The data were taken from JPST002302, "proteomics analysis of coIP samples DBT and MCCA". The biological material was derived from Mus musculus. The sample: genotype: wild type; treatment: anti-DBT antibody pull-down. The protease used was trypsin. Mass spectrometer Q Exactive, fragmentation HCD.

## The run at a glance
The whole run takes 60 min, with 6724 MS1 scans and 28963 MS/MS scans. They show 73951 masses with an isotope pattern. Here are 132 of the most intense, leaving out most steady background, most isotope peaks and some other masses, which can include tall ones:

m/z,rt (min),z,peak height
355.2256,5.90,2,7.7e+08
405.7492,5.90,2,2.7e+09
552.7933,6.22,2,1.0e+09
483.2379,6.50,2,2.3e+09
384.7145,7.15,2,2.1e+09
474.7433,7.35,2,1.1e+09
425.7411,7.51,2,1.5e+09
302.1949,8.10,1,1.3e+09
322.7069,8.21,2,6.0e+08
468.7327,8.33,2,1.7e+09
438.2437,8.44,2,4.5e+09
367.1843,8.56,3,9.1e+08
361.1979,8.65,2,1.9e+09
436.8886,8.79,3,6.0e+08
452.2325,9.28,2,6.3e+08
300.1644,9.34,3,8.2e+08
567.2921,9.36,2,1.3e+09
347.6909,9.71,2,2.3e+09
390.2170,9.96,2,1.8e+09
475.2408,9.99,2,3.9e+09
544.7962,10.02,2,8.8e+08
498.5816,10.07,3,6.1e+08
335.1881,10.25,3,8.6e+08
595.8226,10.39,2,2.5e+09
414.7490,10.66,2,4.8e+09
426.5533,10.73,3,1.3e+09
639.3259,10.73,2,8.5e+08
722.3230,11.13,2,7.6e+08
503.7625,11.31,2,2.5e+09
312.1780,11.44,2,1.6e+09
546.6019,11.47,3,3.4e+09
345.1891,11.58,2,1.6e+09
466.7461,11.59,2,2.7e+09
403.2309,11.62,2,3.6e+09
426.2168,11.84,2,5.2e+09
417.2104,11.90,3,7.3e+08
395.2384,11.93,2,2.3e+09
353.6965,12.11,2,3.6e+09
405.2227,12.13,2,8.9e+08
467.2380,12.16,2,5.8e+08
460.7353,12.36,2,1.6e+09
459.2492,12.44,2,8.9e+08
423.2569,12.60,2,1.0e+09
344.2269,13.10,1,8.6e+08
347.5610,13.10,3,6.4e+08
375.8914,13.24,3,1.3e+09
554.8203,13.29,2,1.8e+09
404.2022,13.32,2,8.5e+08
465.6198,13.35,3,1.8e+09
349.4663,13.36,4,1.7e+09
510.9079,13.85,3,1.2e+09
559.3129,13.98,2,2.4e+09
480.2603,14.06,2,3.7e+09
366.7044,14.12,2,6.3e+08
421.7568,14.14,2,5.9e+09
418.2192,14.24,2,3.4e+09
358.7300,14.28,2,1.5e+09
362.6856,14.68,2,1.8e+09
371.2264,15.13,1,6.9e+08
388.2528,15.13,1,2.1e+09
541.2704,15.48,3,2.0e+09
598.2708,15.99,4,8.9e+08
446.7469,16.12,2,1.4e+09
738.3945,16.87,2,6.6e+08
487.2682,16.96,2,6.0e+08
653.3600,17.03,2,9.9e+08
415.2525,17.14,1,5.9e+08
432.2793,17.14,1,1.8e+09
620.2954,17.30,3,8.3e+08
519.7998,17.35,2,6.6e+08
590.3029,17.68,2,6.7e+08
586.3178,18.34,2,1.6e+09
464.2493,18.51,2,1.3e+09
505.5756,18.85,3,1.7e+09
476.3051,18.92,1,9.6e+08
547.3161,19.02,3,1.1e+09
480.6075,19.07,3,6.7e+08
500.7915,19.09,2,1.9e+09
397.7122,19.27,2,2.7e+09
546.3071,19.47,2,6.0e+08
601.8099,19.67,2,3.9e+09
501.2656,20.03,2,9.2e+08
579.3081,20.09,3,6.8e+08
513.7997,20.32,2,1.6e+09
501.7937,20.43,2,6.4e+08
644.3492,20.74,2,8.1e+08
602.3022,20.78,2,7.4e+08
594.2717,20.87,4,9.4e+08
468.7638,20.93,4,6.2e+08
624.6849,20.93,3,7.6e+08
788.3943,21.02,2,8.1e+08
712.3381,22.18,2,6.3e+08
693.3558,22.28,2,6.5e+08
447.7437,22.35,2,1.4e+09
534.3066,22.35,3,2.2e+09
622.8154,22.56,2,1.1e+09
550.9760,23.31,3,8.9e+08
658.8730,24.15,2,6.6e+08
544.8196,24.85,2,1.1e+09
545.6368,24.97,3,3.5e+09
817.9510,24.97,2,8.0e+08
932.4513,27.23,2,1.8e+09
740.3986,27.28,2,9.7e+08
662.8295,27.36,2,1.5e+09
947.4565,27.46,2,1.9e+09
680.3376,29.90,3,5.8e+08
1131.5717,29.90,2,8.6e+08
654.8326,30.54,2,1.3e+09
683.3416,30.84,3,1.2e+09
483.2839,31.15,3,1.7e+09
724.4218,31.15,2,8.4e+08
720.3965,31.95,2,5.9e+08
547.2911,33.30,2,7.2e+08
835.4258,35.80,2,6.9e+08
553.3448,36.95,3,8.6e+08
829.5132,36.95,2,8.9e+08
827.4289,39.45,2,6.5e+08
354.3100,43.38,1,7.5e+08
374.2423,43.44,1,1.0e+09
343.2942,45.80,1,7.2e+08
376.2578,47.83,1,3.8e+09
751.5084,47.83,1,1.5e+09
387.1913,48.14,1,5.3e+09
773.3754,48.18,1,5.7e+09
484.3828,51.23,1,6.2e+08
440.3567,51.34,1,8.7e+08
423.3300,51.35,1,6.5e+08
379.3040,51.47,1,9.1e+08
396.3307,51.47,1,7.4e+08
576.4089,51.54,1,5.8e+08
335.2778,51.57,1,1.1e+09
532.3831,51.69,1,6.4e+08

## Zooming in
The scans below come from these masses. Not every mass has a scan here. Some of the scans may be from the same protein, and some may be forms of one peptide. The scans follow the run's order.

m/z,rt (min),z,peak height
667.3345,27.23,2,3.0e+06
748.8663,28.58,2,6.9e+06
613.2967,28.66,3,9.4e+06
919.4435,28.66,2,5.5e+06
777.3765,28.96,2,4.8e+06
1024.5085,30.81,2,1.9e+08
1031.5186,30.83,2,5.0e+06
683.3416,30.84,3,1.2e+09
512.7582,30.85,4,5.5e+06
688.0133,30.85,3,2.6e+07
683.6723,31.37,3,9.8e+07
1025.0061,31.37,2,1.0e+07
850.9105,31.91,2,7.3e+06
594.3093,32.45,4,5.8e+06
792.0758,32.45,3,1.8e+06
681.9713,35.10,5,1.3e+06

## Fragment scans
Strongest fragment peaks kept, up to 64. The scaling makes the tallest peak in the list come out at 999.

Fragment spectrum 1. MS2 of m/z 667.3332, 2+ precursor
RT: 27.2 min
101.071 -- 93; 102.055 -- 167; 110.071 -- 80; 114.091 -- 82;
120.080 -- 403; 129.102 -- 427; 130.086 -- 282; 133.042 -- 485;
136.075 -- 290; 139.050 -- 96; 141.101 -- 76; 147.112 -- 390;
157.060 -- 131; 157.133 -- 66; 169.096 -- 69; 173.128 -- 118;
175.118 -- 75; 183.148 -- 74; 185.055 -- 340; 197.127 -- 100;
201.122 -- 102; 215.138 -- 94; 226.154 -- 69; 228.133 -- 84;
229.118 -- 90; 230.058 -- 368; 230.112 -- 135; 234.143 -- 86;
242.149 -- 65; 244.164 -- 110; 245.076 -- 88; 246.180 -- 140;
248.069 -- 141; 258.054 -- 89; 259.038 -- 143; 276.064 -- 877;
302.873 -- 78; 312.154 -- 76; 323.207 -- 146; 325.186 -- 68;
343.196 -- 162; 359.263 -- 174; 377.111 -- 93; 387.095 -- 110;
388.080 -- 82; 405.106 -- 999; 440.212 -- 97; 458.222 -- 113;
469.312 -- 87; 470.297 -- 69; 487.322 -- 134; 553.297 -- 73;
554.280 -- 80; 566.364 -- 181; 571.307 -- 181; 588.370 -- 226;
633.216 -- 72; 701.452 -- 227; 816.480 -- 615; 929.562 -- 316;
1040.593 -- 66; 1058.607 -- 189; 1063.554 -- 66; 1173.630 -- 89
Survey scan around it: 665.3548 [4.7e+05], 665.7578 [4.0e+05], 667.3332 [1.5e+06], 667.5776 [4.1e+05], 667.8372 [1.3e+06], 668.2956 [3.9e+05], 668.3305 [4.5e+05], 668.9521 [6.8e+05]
Peak identities:
| m/z | ion |
|---|---|
| 101.07 | immonium Q |
| 102.06 | immonium E |
| 129.10 | y1-H2O |
| 130.09 | y1-NH3 |
| 133.04 | a1 |
| 147.11 | y1 |
| 197.13 | internal LT-H2O |
| 201.12 | internal ID-CO |
| 215.14 | internal LT |
| 229.12 | internal ID |
| 230.11 | internal TQ |
| 242.15 | internal QL |
| 245.08 | internal DE |
| 246.18 | y2 |
| 248.07 | a2 |
| 258.05 | b2-H2O |
| 276.06 | b2 |
| 325.19 | internal LTQ-H2O |
| 343.20 | internal LTQ |
| 359.26 | y3 |
| 377.11 | a3 |
| 387.10 | b3-H2O |
| 405.11 | b3 |
| 458.22 | internal DLTQ |
| 469.31 | y4-H2O |
| 470.30 | y4-NH3 |
| 487.32 | y4 |
| 588.37 | y5 |
| 633.22 | b5 |
| 701.45 | y6 |
| 816.48 | y7 |
| 929.56 | y8 |
| 1040.59 | y9-H2O |
| 1058.61 | y9 |
| 1173.63 | y10 |
Leading candidate: C(cam)DEIDLTQLVK
Match probability: 99%
Competing matches: none in contention
Source protein: Lipoamide acyltransferase component of branched-chain alpha-keto acid dehydrogenase complex, mitochondrial (Dbt, P53395)

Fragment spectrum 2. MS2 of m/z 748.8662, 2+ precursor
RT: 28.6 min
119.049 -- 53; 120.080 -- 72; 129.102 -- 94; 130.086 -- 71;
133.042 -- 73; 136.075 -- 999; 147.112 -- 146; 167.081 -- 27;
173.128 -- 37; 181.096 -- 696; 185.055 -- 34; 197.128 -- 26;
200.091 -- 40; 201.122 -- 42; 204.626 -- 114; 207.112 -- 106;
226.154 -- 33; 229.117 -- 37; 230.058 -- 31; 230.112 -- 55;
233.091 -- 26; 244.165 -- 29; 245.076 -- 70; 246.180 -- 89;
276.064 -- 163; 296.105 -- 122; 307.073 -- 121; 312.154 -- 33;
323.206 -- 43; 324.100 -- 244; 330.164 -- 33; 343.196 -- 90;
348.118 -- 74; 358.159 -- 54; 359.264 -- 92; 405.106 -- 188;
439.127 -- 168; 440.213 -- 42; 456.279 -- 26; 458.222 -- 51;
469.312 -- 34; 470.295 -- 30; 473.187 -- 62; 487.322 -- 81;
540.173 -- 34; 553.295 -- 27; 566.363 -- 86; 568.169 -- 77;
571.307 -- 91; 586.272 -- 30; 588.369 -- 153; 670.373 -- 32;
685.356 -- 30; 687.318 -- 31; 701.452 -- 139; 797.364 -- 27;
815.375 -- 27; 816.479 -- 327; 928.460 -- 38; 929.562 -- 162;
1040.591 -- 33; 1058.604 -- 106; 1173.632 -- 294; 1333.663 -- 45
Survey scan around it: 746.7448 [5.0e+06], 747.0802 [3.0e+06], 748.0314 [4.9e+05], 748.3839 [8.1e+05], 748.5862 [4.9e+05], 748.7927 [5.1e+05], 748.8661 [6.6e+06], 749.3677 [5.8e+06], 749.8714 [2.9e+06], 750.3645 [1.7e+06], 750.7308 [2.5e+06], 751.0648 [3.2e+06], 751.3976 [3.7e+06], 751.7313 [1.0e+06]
Compared with scan 1, this peptide measures about 163.07 Da heavier. Recurring here: scan 1's y3, y4, y5, y6, y7, y8, y9 and y10. Moved by the same mass: scan 1's b2 to 439.13 (b3 here), b3 to 568.17 (b4 here).
Peak identities:
| m/z | ion |
|---|---|
| 129.10 | y1-H2O |
| 130.09 | y1-NH3 |
| 133.04 | immonium C(cam) |
| 136.08 | immonium Y |
| 147.11 | y1 |
| 201.12 | internal ID-CO |
| 229.12 | internal ID |
| 230.11 | internal TQ |
| 245.08 | internal DE |
| 246.18 | y2 |
| 276.06 | internal C(cam)D |
| 296.11 | a2 |
| 312.15 | internal DLT-H2O |
| 324.10 | b2 |
| 330.16 | internal DLT |
| 343.20 | internal LTQ |
| 358.16 | internal DEI |
| 359.26 | y3 |
| 405.11 | internal C(cam)DE |
| 439.13 | b3 |
| 456.28 | y8-H2O^2+ |
| 458.22 | internal DLTQ |
| 469.31 | y4-H2O |
| 470.30 | y4-NH3 |
| 473.19 | internal DEID |
| 487.32 | y4 |
| 540.17 | a4 |
| 568.17 | b4 |
| 588.37 | y5 |
| 701.45 | y6 |
| 816.48 | y7 |
| 929.56 | y8 |
| 1040.59 | y9-H2O |
| 1058.60 | y9 |
| 1173.63 | y10 |
| 1333.66 | y11 |
Leading candidate: YC(cam)DEIDLTQLVK
Match probability: 99%
Competing matches: none in contention
Source protein: Lipoamide acyltransferase component of branched-chain alpha-keto acid dehydrogenase complex, mitochondrial (Dbt, P53395)

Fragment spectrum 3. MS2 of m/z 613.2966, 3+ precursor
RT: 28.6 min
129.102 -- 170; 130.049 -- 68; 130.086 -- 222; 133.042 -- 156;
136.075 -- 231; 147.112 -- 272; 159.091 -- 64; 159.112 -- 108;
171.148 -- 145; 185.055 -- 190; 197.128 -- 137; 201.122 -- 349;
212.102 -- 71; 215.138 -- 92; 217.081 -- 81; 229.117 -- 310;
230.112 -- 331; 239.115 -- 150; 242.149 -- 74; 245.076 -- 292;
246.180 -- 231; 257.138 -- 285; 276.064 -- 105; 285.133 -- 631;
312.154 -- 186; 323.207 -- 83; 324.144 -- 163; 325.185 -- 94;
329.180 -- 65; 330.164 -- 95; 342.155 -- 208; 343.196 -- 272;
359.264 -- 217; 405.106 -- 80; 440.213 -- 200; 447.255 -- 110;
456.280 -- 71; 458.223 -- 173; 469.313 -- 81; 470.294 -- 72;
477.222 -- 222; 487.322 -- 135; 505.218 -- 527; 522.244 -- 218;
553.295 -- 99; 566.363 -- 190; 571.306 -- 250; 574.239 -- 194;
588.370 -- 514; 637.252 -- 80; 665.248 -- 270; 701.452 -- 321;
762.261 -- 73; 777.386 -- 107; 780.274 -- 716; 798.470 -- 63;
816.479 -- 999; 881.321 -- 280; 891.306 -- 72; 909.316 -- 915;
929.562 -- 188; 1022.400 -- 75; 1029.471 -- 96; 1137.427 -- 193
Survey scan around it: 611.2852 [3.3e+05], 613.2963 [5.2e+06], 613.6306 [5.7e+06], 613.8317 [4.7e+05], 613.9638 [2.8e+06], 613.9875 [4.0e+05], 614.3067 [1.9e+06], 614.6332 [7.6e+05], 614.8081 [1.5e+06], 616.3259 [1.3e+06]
Relative to scan 2, the neutral mass is about 341.15 Da heavier. The peaks in common include that scan's y1, y2, y3, y4, y5, y6, y7 and y8. Moved by the same mass: that scan's b2 to 665.25 (b5 here), b3 to 780.27 (b6 here), b4 to 909.32 (b7 here).
Peak identities:
| m/z | ion |
|---|---|
| 129.10 | y1-H2O |
| 130.09 | y1-NH3 |
| 133.04 | immonium C(cam) |
| 136.08 | immonium Y |
| 147.11 | y1 |
| 197.13 | internal LT-H2O |
| 201.12 | internal ID-CO |
| 212.10 | internal TQ-H2O |
| 215.14 | internal LT |
| 217.08 | internal DE-CO |
| 229.12 | internal ID |
| 230.11 | internal TQ |
| 242.15 | internal QL |
| 245.08 | internal DE |
| 246.18 | y2 |
| 257.14 | a2 |
| 276.06 | internal C(cam)D |
| 285.13 | b2 |
| 312.15 | internal DLT-H2O |
| 324.14 | b3-H2O |
| 325.19 | internal LTQ-H2O |
| 330.16 | internal DLT |
| 342.16 | b3 |
| 343.20 | internal LTQ |
| 359.26 | y3 |
| 405.11 | internal C(cam)DE |
| 456.28 | y8-H2O^2+ |
| 458.22 | internal DLTQ |
| 469.31 | y4-H2O |
| 470.29 | y4-NH3 |
| 477.22 | a4 |
| 487.32 | y4 |
| 505.22 | b4 |
| 588.37 | y5 |
| 637.25 | a5 |
| 665.25 | b5 |
| 701.45 | y6 |
| 762.26 | b6-H2O |
| 780.27 | b6 |
| 798.47 | y7-H2O |
| 816.48 | y7 |
| 881.32 | a7 |
| 891.31 | b7-H2O |
| 909.32 | b7 |
| 929.56 | y8 |
| 1022.40 | b8 |
| 1137.43 | b9 |
Leading candidate: HFGYC(cam)DEIDLTQLVK
Match probability: 99%
Competing matches: none in contention
Source protein: Lipoamide acyltransferase component of branched-chain alpha-keto acid dehydrogenase complex, mitochondrial (Dbt, P53395)

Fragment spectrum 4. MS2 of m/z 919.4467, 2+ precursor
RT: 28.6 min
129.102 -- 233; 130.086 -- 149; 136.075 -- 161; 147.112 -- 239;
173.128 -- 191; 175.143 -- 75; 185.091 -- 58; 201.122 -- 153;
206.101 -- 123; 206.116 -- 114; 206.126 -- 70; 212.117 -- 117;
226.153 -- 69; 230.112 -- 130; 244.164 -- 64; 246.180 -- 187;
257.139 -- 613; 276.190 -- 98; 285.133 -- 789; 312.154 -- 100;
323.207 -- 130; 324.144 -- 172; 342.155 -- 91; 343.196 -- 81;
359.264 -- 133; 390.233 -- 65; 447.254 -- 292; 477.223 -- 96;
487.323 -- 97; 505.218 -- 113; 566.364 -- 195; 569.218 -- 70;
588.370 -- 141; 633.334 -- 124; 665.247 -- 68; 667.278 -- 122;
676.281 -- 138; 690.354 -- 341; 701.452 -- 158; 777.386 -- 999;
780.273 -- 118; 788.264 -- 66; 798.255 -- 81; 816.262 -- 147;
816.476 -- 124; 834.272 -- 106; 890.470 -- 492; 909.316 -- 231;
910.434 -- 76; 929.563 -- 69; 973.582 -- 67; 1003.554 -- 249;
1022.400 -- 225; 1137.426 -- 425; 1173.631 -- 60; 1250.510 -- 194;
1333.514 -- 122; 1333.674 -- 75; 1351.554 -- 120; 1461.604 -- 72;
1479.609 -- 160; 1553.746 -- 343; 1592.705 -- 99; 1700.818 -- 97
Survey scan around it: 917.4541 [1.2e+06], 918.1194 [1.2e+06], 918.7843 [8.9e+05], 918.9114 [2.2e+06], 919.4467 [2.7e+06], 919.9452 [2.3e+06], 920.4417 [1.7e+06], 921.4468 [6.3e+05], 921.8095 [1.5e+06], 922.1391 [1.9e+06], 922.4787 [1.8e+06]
The same neutral mass as scan 3, at another charge and at about the same time. The peaks in common include scan 3's y1, y2, y3, y4, y5, y6, y7 and y8.
Peak identities:
| m/z | ion |
|---|---|
| 129.10 | y1-H2O |
| 130.09 | y1-NH3 |
| 136.08 | immonium Y |
| 147.11 | y1 |
| 230.11 | internal TQ |
| 246.18 | y2 |
| 257.14 | a2 |
| 285.13 | b2 |
| 324.14 | b3-H2O |
| 342.16 | b3 |
| 343.20 | internal LTQ |
| 359.26 | y3 |
| 477.22 | a4 |
| 487.32 | y4 |
| 505.22 | b4 |
| 569.22 | b9^2+ |
| 588.37 | y5 |
| 665.25 | b5 |
| 667.28 | b11-H2O^2+ |
| 676.28 | b11^2+ |
| 701.45 | y6 |
| 780.27 | b6 |
| 816.48 | y7 |
| 909.32 | b7 |
| 910.43 | parent-H2O^2+ |
| 929.56 | y8 |
| 1022.40 | b8 |
| 1137.43 | b9 |
| 1173.63 | y10 |
| 1250.51 | b10 |
| 1351.55 | b11 |
| 1461.60 | b12-H2O |
| 1479.61 | b12 |
| 1553.75 | y13 |
| 1592.71 | b13 |
| 1700.82 | y14 |
Leading candidate: HFGYC(cam)DEIDLTQLVK
Match probability: 90%
Competing matches: none in contention
Source protein: Lipoamide acyltransferase component of branched-chain alpha-keto acid dehydrogenase complex, mitochondrial (Dbt, P53395)

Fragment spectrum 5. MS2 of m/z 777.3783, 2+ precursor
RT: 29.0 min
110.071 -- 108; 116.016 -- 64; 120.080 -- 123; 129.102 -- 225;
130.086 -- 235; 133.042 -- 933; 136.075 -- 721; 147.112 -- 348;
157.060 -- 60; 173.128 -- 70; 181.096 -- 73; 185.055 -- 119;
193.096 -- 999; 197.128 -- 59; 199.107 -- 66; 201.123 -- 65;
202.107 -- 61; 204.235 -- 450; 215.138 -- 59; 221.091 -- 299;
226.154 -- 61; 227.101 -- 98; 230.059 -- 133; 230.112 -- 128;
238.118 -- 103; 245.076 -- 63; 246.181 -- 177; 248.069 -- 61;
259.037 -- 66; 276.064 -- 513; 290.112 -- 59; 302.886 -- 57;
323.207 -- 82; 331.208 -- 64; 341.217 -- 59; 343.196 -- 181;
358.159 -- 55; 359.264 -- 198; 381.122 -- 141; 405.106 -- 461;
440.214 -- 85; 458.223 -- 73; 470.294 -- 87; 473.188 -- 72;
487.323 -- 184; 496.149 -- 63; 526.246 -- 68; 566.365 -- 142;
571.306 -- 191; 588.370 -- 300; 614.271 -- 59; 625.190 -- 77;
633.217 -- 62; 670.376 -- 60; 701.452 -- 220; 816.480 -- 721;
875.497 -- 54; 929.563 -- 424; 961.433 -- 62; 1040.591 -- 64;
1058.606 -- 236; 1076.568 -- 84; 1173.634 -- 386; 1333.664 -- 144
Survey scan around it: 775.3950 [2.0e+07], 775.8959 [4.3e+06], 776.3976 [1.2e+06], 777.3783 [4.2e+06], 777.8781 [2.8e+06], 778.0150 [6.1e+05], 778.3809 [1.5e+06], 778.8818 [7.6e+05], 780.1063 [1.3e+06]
Relative to scan 2, the neutral mass is about 57.02 Da heavier. The peaks in common include that scan's y4, y5, y6, y7, y8, y9, y10 and y11. Shifted by that mass: scan 2's b2 to 381.12 (b3 here), b3 to 496.15 (b4 here), b4 to 625.19 (b5 here).
Peak identities:
| m/z | ion |
|---|---|
| 129.10 | y1-H2O |
| 130.09 | y1-NH3 |
| 133.04 | immonium C(cam) |
| 136.08 | immonium Y |
| 147.11 | y1 |
| 193.10 | a2 |
| 197.13 | internal LT-H2O |
| 215.14 | internal LT |
| 221.09 | b2 |
| 230.11 | internal TQ |
| 245.08 | internal DE |
| 246.18 | y2 |
| 248.07 | internal C(cam)D-CO |
| 276.06 | internal C(cam)D |
| 341.22 | internal QLV |
| 343.20 | internal LTQ |
| 358.16 | internal DEI |
| 359.26 | y3 |
| 381.12 | b3 |
| 405.11 | internal C(cam)DE |
| 458.22 | internal DLTQ |
| 470.29 | y4-NH3 |
| 473.19 | internal DEID |
| 487.32 | y4 |
| 496.15 | b4 |
| 588.37 | y5 |
| 625.19 | b5 |
| 701.45 | y6 |
| 816.48 | y7 |
| 929.56 | y8 |
| 1040.59 | y9-H2O |
| 1058.61 | y9 |
| 1173.63 | y10 |
| 1333.66 | y11 |
Leading candidate: GYC(cam)DEIDLTQLVK
Match probability: 99%
Competing matches: none in contention
Source protein: Lipoamide acyltransferase component of branched-chain alpha-keto acid dehydrogenase complex, mitochondrial (Dbt, P53395)

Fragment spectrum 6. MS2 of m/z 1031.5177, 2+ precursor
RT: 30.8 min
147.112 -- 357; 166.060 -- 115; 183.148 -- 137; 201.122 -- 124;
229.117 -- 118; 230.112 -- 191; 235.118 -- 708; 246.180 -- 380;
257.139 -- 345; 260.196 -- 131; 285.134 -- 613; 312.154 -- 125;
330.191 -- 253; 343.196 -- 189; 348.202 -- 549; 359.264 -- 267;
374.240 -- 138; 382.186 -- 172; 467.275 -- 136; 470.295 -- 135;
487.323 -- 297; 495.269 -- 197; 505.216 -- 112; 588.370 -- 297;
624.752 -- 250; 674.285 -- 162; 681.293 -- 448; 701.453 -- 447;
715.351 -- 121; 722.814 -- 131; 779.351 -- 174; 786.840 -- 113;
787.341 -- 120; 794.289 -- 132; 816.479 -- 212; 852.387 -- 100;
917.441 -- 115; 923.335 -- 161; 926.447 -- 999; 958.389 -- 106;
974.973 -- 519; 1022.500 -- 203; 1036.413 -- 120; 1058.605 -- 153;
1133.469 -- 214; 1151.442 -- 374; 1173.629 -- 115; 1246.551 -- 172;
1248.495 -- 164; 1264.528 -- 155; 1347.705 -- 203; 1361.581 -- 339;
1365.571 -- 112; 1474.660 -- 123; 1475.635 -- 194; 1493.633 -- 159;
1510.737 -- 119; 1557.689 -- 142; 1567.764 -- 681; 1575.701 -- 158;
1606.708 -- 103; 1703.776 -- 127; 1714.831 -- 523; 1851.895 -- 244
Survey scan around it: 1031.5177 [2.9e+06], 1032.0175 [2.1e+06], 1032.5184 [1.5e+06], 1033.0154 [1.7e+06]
Against scan 4, this peptide measures about 224.14 Da heavier. Shared peaks include that scan's y1, y2, y3, y4, y5, y6, y7 and y10. Shifted by that mass, divided by the ion's charge: scan 4's b7 to 1133.47 (b9 here), b8 to 1246.55 (b10 here), b9 to 1361.58 (b11 here), b9^2+ to 681.29 (b11^2+ here), b10 to 1474.66 (b12 here).
Peak identities:
| m/z | ion |
|---|---|
| 147.11 | y1 |
| 183.15 | a2 |
| 201.12 | internal ID-CO |
| 229.12 | internal ID |
| 230.11 | internal TQ |
| 235.12 | internal PH |
| 246.18 | y2 |
| 257.14 | internal HF-CO |
| 285.13 | internal HF |
| 330.19 | b3-H2O |
| 343.20 | internal LTQ |
| 348.20 | b3 |
| 359.26 | y3 |
| 382.19 | internal PHF |
| 467.28 | a4 |
| 470.30 | y4-NH3 |
| 487.32 | y4 |
| 495.27 | b4 |
| 505.22 | internal HFGY |
| 588.37 | y5 |
| 681.29 | b11^2+ |
| 701.45 | y6 |
| 715.35 | b6 |
| 779.35 | b13-H2O^2+ |
| 816.48 | y7 |
| 852.39 | b14^2+ |
| 917.44 | y15-H2O^2+ |
| 926.45 | y15^2+ |
| 974.97 | y16^2+ |
| 1058.61 | y9 |
| 1133.47 | b9 |
| 1173.63 | y10 |
| 1246.55 | b10 |
| 1361.58 | b11 |
| 1474.66 | b12 |
| 1510.74 | y12 |
| 1557.69 | b13-H2O |
| 1567.76 | y13 |
| 1575.70 | b13 |
| 1703.78 | b14 |
| 1714.83 | y14 |
| 1851.90 | y15 |
Leading candidate: IPHFGYC(pam)DEIDLTQLVK
Match probability: 90%
Competing matches: none in contention
Source protein: Lipoamide acyltransferase component of branched-chain alpha-keto acid dehydrogenase complex, mitochondrial (Dbt, P53395)

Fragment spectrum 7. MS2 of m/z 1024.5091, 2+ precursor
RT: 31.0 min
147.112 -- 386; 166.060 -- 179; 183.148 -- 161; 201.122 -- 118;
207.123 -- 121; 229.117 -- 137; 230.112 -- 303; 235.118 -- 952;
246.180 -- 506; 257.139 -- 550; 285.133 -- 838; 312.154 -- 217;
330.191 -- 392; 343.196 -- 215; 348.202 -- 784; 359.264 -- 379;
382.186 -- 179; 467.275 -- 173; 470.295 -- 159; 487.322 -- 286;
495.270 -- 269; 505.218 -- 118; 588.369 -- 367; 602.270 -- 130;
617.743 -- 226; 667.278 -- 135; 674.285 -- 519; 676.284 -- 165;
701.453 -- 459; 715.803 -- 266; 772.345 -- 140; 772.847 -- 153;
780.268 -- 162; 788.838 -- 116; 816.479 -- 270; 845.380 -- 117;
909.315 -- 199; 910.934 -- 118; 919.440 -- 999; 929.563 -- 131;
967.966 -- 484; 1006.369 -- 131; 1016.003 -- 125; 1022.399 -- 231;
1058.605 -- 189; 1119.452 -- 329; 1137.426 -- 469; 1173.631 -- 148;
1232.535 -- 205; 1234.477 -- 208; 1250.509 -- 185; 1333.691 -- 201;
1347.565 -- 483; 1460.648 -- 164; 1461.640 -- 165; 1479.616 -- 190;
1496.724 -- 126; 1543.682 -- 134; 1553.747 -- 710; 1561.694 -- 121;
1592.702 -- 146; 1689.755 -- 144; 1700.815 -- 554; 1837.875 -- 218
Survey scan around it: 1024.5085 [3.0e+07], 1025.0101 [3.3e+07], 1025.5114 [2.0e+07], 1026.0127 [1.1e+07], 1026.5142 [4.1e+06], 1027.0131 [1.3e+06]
Against scan 6, the neutral mass is about 14.02 Da lighter. Recurring here: scan 6's y2, y3, y4, y5, y6, y7, y9 and y10. Shifted by that mass, divided by the ion's charge: that scan's b9 to 1119.45, b10 to 1232.54, b11 to 1347.57, b11^2+ to 674.29, b12 to 1460.65.
Peak identities:
| m/z | ion |
|---|---|
| 147.11 | y1 |
| 183.15 | a2 |
| 201.12 | internal ID-CO |
| 207.12 | internal PH-CO |
| 229.12 | internal ID |
| 230.11 | internal TQ |
| 235.12 | internal PH |
| 246.18 | y2 |
| 257.14 | internal HF-CO |
| 285.13 | internal HF |
| 330.19 | b3-H2O |
| 343.20 | internal LTQ |
| 348.20 | b3 |
| 359.26 | y3 |
| 382.19 | internal PHF |
| 467.28 | a4 |
| 470.30 | y4-NH3 |
| 487.32 | y4 |
| 495.27 | b4 |
| 505.22 | internal HFGY |
| 588.37 | y5 |
| 602.27 | internal PHFGY |
| 674.29 | b11^2+ |
| 701.45 | y6 |
| 772.35 | b13-H2O^2+ |
| 772.85 | b13-H2O^2+ iso1 |
| 816.48 | y7 |
| 845.38 | b14^2+ |
| 910.93 | y15-NH3^2+ |
| 919.44 | y15^2+ |
| 929.56 | y8 |
| 967.97 | y16^2+ |
| 1016.00 | parent-NH3^2+ |
| 1058.61 | y9 |
| 1119.45 | b9 |
| 1173.63 | y10 |
| 1232.54 | b10 |
| 1347.57 | b11 |
| 1460.65 | b12 |
| 1461.64 | b12 iso1 |
| 1496.72 | y12 |
| 1543.68 | b13-H2O |
| 1553.75 | y13 |
| 1561.69 | b13 |
| 1689.76 | b14 |
| 1700.82 | y14 |
| 1837.88 | y15 |
Leading candidate: IPHFGYC(cam)DEIDLTQLVK
Match probability: 99%
Competing matches: none in contention
Source protein: Lipoamide acyltransferase component of branched-chain alpha-keto acid dehydrogenase complex, mitochondrial (Dbt, P53395)

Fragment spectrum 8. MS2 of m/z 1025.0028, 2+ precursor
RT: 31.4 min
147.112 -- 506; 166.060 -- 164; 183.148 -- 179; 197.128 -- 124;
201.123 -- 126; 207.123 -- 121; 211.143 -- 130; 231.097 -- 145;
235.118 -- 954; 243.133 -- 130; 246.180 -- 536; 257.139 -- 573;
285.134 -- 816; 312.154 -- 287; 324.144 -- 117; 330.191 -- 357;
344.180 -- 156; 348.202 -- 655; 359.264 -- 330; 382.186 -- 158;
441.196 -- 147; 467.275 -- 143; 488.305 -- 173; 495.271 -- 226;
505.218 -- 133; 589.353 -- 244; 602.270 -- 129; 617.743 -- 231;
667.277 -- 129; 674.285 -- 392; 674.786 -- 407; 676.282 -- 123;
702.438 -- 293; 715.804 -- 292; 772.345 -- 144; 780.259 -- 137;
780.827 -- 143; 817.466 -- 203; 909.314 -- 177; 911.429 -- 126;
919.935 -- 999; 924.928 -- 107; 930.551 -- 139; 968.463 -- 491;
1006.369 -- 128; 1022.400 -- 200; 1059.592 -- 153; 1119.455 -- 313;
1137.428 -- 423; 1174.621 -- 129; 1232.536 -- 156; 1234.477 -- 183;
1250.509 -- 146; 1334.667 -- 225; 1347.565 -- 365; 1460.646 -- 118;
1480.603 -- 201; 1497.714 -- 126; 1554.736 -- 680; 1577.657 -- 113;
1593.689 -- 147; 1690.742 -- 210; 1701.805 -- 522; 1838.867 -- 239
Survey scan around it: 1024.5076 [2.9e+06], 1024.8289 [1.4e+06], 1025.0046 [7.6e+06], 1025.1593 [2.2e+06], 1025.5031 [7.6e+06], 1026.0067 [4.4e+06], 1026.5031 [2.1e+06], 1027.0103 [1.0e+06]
Compared with scan 7, the neutral mass is about 0.99 Da heavier. Shared peaks include scan 7's b9, b10, b11, b11^2+, b12, y1, y2 and y3. Shifted by that mass: that scan's b14 to 1690.74, y4 to 488.31, y5 to 589.35, y6 to 702.44, y7 to 817.47.
Peak identities:
| m/z | ion |
|---|---|
| 147.11 | y1 |
| 183.15 | a2 |
| 207.12 | internal PH-CO |
| 211.14 | b2 |
| 231.10 | internal TQ(deam) |
| 235.12 | internal PH |
| 243.13 | internal EI |
| 246.18 | y2 |
| 257.14 | internal HF-CO |
| 285.13 | internal HF |
| 330.19 | b3-H2O |
| 344.18 | internal LTQ(deam) |
| 348.20 | b3 |
| 359.26 | y3 |
| 382.19 | internal PHF |
| 467.28 | a4 |
| 488.31 | y4 |
| 495.27 | b4 |
| 505.22 | internal HFGY |
| 589.35 | y5 |
| 602.27 | internal PHFGY |
| 674.29 | b11^2+ |
| 674.79 | b11^2+ iso1 |
| 702.44 | y6 |
| 772.35 | b13-H2O^2+ |
| 817.47 | y7 |
| 911.43 | y15-NH3^2+ |
| 919.94 | y15^2+ |
| 930.55 | y8 |
| 968.46 | y16^2+ |
| 1059.59 | y9 |
| 1119.46 | b9 |
| 1174.62 | y10 |
| 1232.54 | b10 |
| 1334.67 | y11 |
| 1347.57 | b11 |
| 1460.65 | b12 |
| 1497.71 | y12 |
| 1554.74 | y13 |
| 1690.74 | b14 |
| 1701.81 | y14 |
| 1838.87 | y15 |
Leading candidate: IPHFGYC(cam)DEIDLTQ(deam)LVK
Match probability: 99%
Competing matches: none in contention
Source protein: Lipoamide acyltransferase component of branched-chain alpha-keto acid dehydrogenase complex, mitochondrial (Dbt, P53395)

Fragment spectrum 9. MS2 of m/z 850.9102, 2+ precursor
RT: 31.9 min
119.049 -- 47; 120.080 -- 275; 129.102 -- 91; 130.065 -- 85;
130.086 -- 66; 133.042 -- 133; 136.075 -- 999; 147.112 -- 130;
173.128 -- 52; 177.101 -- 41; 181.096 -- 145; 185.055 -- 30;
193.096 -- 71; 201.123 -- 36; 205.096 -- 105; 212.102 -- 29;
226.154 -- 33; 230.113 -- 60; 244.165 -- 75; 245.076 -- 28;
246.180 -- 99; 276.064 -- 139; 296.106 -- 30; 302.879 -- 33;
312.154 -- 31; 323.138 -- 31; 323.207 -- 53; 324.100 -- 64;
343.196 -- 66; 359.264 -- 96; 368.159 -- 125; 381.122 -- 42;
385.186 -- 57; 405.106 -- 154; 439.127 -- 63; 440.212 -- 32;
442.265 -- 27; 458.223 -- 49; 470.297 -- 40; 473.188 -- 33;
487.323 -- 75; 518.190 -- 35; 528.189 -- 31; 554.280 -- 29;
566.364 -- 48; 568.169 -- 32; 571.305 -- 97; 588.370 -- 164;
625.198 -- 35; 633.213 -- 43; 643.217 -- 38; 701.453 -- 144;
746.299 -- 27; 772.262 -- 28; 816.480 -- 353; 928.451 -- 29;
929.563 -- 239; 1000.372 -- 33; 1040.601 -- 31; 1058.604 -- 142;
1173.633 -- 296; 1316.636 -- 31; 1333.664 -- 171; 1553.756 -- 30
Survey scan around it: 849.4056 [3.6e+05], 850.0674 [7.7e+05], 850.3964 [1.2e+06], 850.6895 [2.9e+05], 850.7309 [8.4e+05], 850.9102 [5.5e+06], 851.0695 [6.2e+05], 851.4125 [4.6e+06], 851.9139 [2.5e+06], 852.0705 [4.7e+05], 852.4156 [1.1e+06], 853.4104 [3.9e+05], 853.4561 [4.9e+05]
Compared with scan 3, the neutral mass is about 137.06 Da lighter. Shared peaks include that scan's y1, y2, y3, y4, y5, y6, y7 and y8. Moved by the same mass: scan 3's b3 to 205.10 (b2 here), b4 to 368.16 (b3 here), b5 to 528.19 (b4 here), b6 to 643.22 (b5 here), b7 to 772.26 (b6 here).
Peak identities:
| m/z | ion |
|---|---|
| 120.08 | immonium F |
| 129.10 | y1-H2O |
| 130.09 | y1-NH3 |
| 133.04 | immonium C(cam) |
| 136.08 | immonium Y |
| 147.11 | y1 |
| 177.10 | a2 |
| 205.10 | b2 |
| 212.10 | internal TQ-H2O |
| 230.11 | internal TQ |
| 245.08 | internal DE |
| 246.18 | y2 |
| 276.06 | internal C(cam)D |
| 296.11 | internal YC(cam)-CO |
| 324.10 | internal YC(cam) |
| 343.20 | internal LTQ |
| 359.26 | y3 |
| 368.16 | b3 |
| 381.12 | internal GYC(cam) |
| 405.11 | internal C(cam)DE |
| 439.13 | internal YC(cam)D |
| 442.27 | internal TQLV |
| 458.22 | internal DLTQ |
| 470.30 | y4-NH3 |
| 473.19 | internal DEID |
| 487.32 | y4 |
| 518.19 | internal C(cam)DEI |
| 528.19 | b4 |
| 568.17 | internal YC(cam)DE |
| 588.37 | y5 |
| 643.22 | b5 |
| 701.45 | y6 |
| 772.26 | b6 |
| 816.48 | y7 |
| 929.56 | y8 |
| 1000.37 | b8 |
| 1040.60 | y9-H2O |
| 1058.60 | y9 |
| 1173.63 | y10 |
| 1316.64 | y11-NH3 |
| 1333.66 | y11 |
| 1553.76 | y13 |
Leading candidate: FGYC(cam)DEIDLTQLVK
Match probability: 99%
Competing matches: none in contention
Source protein: Lipoamide acyltransferase component of branched-chain alpha-keto acid dehydrogenase complex, mitochondrial (Dbt, P53395)

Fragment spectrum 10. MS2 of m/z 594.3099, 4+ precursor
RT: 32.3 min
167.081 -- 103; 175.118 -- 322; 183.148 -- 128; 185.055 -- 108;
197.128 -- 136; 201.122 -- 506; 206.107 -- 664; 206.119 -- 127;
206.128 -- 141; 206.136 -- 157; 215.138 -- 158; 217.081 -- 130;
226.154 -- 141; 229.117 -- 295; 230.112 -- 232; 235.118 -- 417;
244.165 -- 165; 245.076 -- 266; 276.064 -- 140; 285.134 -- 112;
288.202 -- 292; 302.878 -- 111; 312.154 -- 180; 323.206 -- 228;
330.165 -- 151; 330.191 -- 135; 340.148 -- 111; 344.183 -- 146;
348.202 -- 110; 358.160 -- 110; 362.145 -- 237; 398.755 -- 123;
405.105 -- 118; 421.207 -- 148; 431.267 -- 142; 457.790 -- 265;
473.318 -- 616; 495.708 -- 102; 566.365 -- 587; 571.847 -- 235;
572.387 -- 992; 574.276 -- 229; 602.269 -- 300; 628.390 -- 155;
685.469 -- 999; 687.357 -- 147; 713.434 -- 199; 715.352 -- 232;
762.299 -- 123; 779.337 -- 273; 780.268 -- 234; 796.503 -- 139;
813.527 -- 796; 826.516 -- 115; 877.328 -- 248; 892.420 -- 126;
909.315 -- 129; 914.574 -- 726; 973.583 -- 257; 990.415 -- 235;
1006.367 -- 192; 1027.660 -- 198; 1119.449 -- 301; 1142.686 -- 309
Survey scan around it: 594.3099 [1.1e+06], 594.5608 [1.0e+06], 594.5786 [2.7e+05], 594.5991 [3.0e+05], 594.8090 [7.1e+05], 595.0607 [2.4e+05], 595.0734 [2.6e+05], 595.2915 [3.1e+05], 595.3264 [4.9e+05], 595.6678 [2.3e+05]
Compared with scan 7, the neutral mass is about 326.21 Da heavier. Shared peaks include that scan's b3 and b9. Moved by the same mass: scan 7's y1 to 473.32 (y3 here), y2 to 572.39 (y4 here), y3 to 685.47 (y5 here), y4 to 813.53 (y6 here), y5 to 914.57 (y7 here).
Peak identities:
| m/z | ion |
|---|---|
| 175.12 | y1 |
| 183.15 | a2 |
| 197.13 | internal LT-H2O |
| 201.12 | internal ID-CO |
| 215.14 | internal LT |
| 217.08 | internal DE-CO |
| 229.12 | internal ID |
| 230.11 | internal TQ |
| 235.12 | internal PH |
| 245.08 | internal DE |
| 276.06 | internal C(cam)D |
| 285.13 | internal HF |
| 288.20 | y2 |
| 312.15 | internal DLT-H2O |
| 330.17 | internal DLT |
| 330.19 | b3-H2O |
| 340.15 | internal DEI-H2O |
| 348.20 | b3 |
| 358.16 | internal DEI |
| 398.76 | y6-NH3^2+ |
| 405.11 | internal C(cam)DE |
| 457.79 | y7^2+ |
| 473.32 | y3 |
| 495.71 | b8^2+ |
| 571.85 | y9^2+ |
| 572.39 | y4 |
| 602.27 | internal PHFGY |
| 628.39 | y10^2+ |
| 685.47 | y5 |
| 687.36 | a6 |
| 715.35 | b6 |
| 762.30 | internal PHFGYC(cam) |
| 796.50 | y6-NH3 |
| 813.53 | y6 |
| 914.57 | y7 |
| 990.42 | b8 |
| 1027.66 | y8 |
| 1119.45 | b9 |
| 1142.69 | y9 |
Leading candidate: IPHFGYC(cam)DEIDLTQLVK(cam)LR
Match probability: 90%
Competing matches: none in contention
Source protein: Lipoamide acyltransferase component of branched-chain alpha-keto acid dehydrogenase complex, mitochondrial (Dbt, P53395)

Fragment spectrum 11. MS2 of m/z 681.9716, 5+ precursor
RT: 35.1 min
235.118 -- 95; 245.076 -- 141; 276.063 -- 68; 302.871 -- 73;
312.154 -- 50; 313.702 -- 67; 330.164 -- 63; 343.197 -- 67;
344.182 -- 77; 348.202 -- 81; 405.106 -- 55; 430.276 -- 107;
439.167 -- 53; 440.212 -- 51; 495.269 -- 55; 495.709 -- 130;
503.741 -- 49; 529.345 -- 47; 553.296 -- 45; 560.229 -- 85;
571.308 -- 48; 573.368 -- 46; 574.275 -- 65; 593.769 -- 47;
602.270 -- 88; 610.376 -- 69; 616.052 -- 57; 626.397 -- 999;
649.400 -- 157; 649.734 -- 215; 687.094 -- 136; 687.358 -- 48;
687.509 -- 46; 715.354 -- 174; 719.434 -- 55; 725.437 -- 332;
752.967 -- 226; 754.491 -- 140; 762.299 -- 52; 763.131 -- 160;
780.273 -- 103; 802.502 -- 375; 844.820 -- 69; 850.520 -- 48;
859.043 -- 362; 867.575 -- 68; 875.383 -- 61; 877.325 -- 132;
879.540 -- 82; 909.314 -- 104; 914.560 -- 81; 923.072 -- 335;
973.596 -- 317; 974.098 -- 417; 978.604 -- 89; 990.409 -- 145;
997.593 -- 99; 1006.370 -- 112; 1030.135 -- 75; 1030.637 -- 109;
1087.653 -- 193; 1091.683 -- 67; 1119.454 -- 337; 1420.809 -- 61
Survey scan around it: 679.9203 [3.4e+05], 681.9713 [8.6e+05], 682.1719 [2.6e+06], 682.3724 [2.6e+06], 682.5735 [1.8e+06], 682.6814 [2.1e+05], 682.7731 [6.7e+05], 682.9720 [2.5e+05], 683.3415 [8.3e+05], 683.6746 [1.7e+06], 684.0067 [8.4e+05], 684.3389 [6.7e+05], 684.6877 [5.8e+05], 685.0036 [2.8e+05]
Peak identities:
| m/z | ion |
|---|---|
| 235.12 | internal PH |
| 245.08 | internal DE |
| 276.06 | internal C(cam)D |
| 312.15 | internal DLT-H2O |
| 313.70 | y6^2+ |
| 330.16 | internal DLT |
| 343.20 | internal LTQ |
| 348.20 | b3 |
| 405.11 | internal C(cam)DE |
| 430.28 | y4 |
| 495.27 | b4 |
| 495.71 | b8^2+ |
| 529.35 | y5 |
| 560.23 | b9^2+ |
| 602.27 | internal PHFGY |
| 626.40 | y6 |
| 649.40 | y17^3+ |
| 649.73 | y17^3+ iso1 |
| 687.09 | y18^3+ |
| 687.36 | a6 |
| 715.35 | b6 |
| 725.44 | y19^3+ |
| 752.97 | y13^2+ |
| 754.49 | y7 |
| 762.30 | internal PHFGYC(cam) |
| 763.13 | y20^3+ |
| 802.50 | y14^2+ |
| 859.04 | y15^2+ |
| 867.58 | y8 |
| 875.38 | b7 |
| 914.56 | y16-NH3^2+ |
| 923.07 | y16^2+ |
| 973.60 | y17^2+ |
| 974.10 | y17^2+ iso1 |
| 978.60 | y9 |
| 990.41 | b8 |
| 1030.14 | y18^2+ |
| 1030.64 | y18^2+ iso1 |
| 1087.65 | y19^2+ |
| 1119.45 | b9 |
Leading candidate: IPHFGYC(cam)DEIDLTQLVKLREE(-h2o)LKPVALAR
Match probability: 45%
Competing matches: IPHFGYC(cam)DEIDLTQLVKLRE(-h2o)ELKPVALAR, 20%
Source protein: Lipoamide acyltransferase component of branched-chain alpha-keto acid dehydrogenase complex, mitochondrial (Dbt, P53395), if the peptide is right

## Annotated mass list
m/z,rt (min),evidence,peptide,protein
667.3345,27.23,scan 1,C(cam)DEIDLTQLVK,Dbt
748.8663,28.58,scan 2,YC(cam)DEIDLTQLVK,Dbt
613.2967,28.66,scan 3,HFGYC(cam)DEIDLTQLVK,Dbt
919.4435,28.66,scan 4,HFGYC(cam)DEIDLTQLVK,Dbt
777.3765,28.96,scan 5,GYC(cam)DEIDLTQLVK,Dbt
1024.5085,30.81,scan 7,IPHFGYC(cam)DEIDLTQLVK,Dbt
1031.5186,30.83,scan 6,IPHFGYC(pam)DEIDLTQLVK,Dbt
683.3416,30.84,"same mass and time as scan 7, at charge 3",IPHFGYC(cam)DEIDLTQLVK,Dbt
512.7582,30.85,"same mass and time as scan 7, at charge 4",IPHFGYC(cam)DEIDLTQLVK,Dbt
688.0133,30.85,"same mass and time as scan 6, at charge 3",IPHFGYC(pam)DEIDLTQLVK,Dbt
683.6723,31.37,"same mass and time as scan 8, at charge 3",IPHFGYC(cam)DEIDLTQ(deam)LVK,Dbt
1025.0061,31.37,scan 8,IPHFGYC(cam)DEIDLTQ(deam)LVK,Dbt
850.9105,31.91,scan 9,FGYC(cam)DEIDLTQLVK,Dbt
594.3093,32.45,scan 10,IPHFGYC(cam)DEIDLTQLVK(cam)LR,Dbt
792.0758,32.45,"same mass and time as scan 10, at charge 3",IPHFGYC(cam)DEIDLTQLVK(cam)LR,Dbt
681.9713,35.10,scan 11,IPHFGYC(cam)DEIDLTQLVKLREE(-h2o)LKPVALAR (only a guess),"Dbt, if the peptide is right"

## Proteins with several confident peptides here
- Scans 1, 2, 3, 4, 5, 6, 7, 8, 9 and 10: 7 peptides of Lipoamide acyltransferase component of branched-chain alpha-keto acid dehydrogenase complex, mitochondrial (Dbt, P53395). These scans cover residues 273-291 of its 482 residues. Scan 11 may belong here too.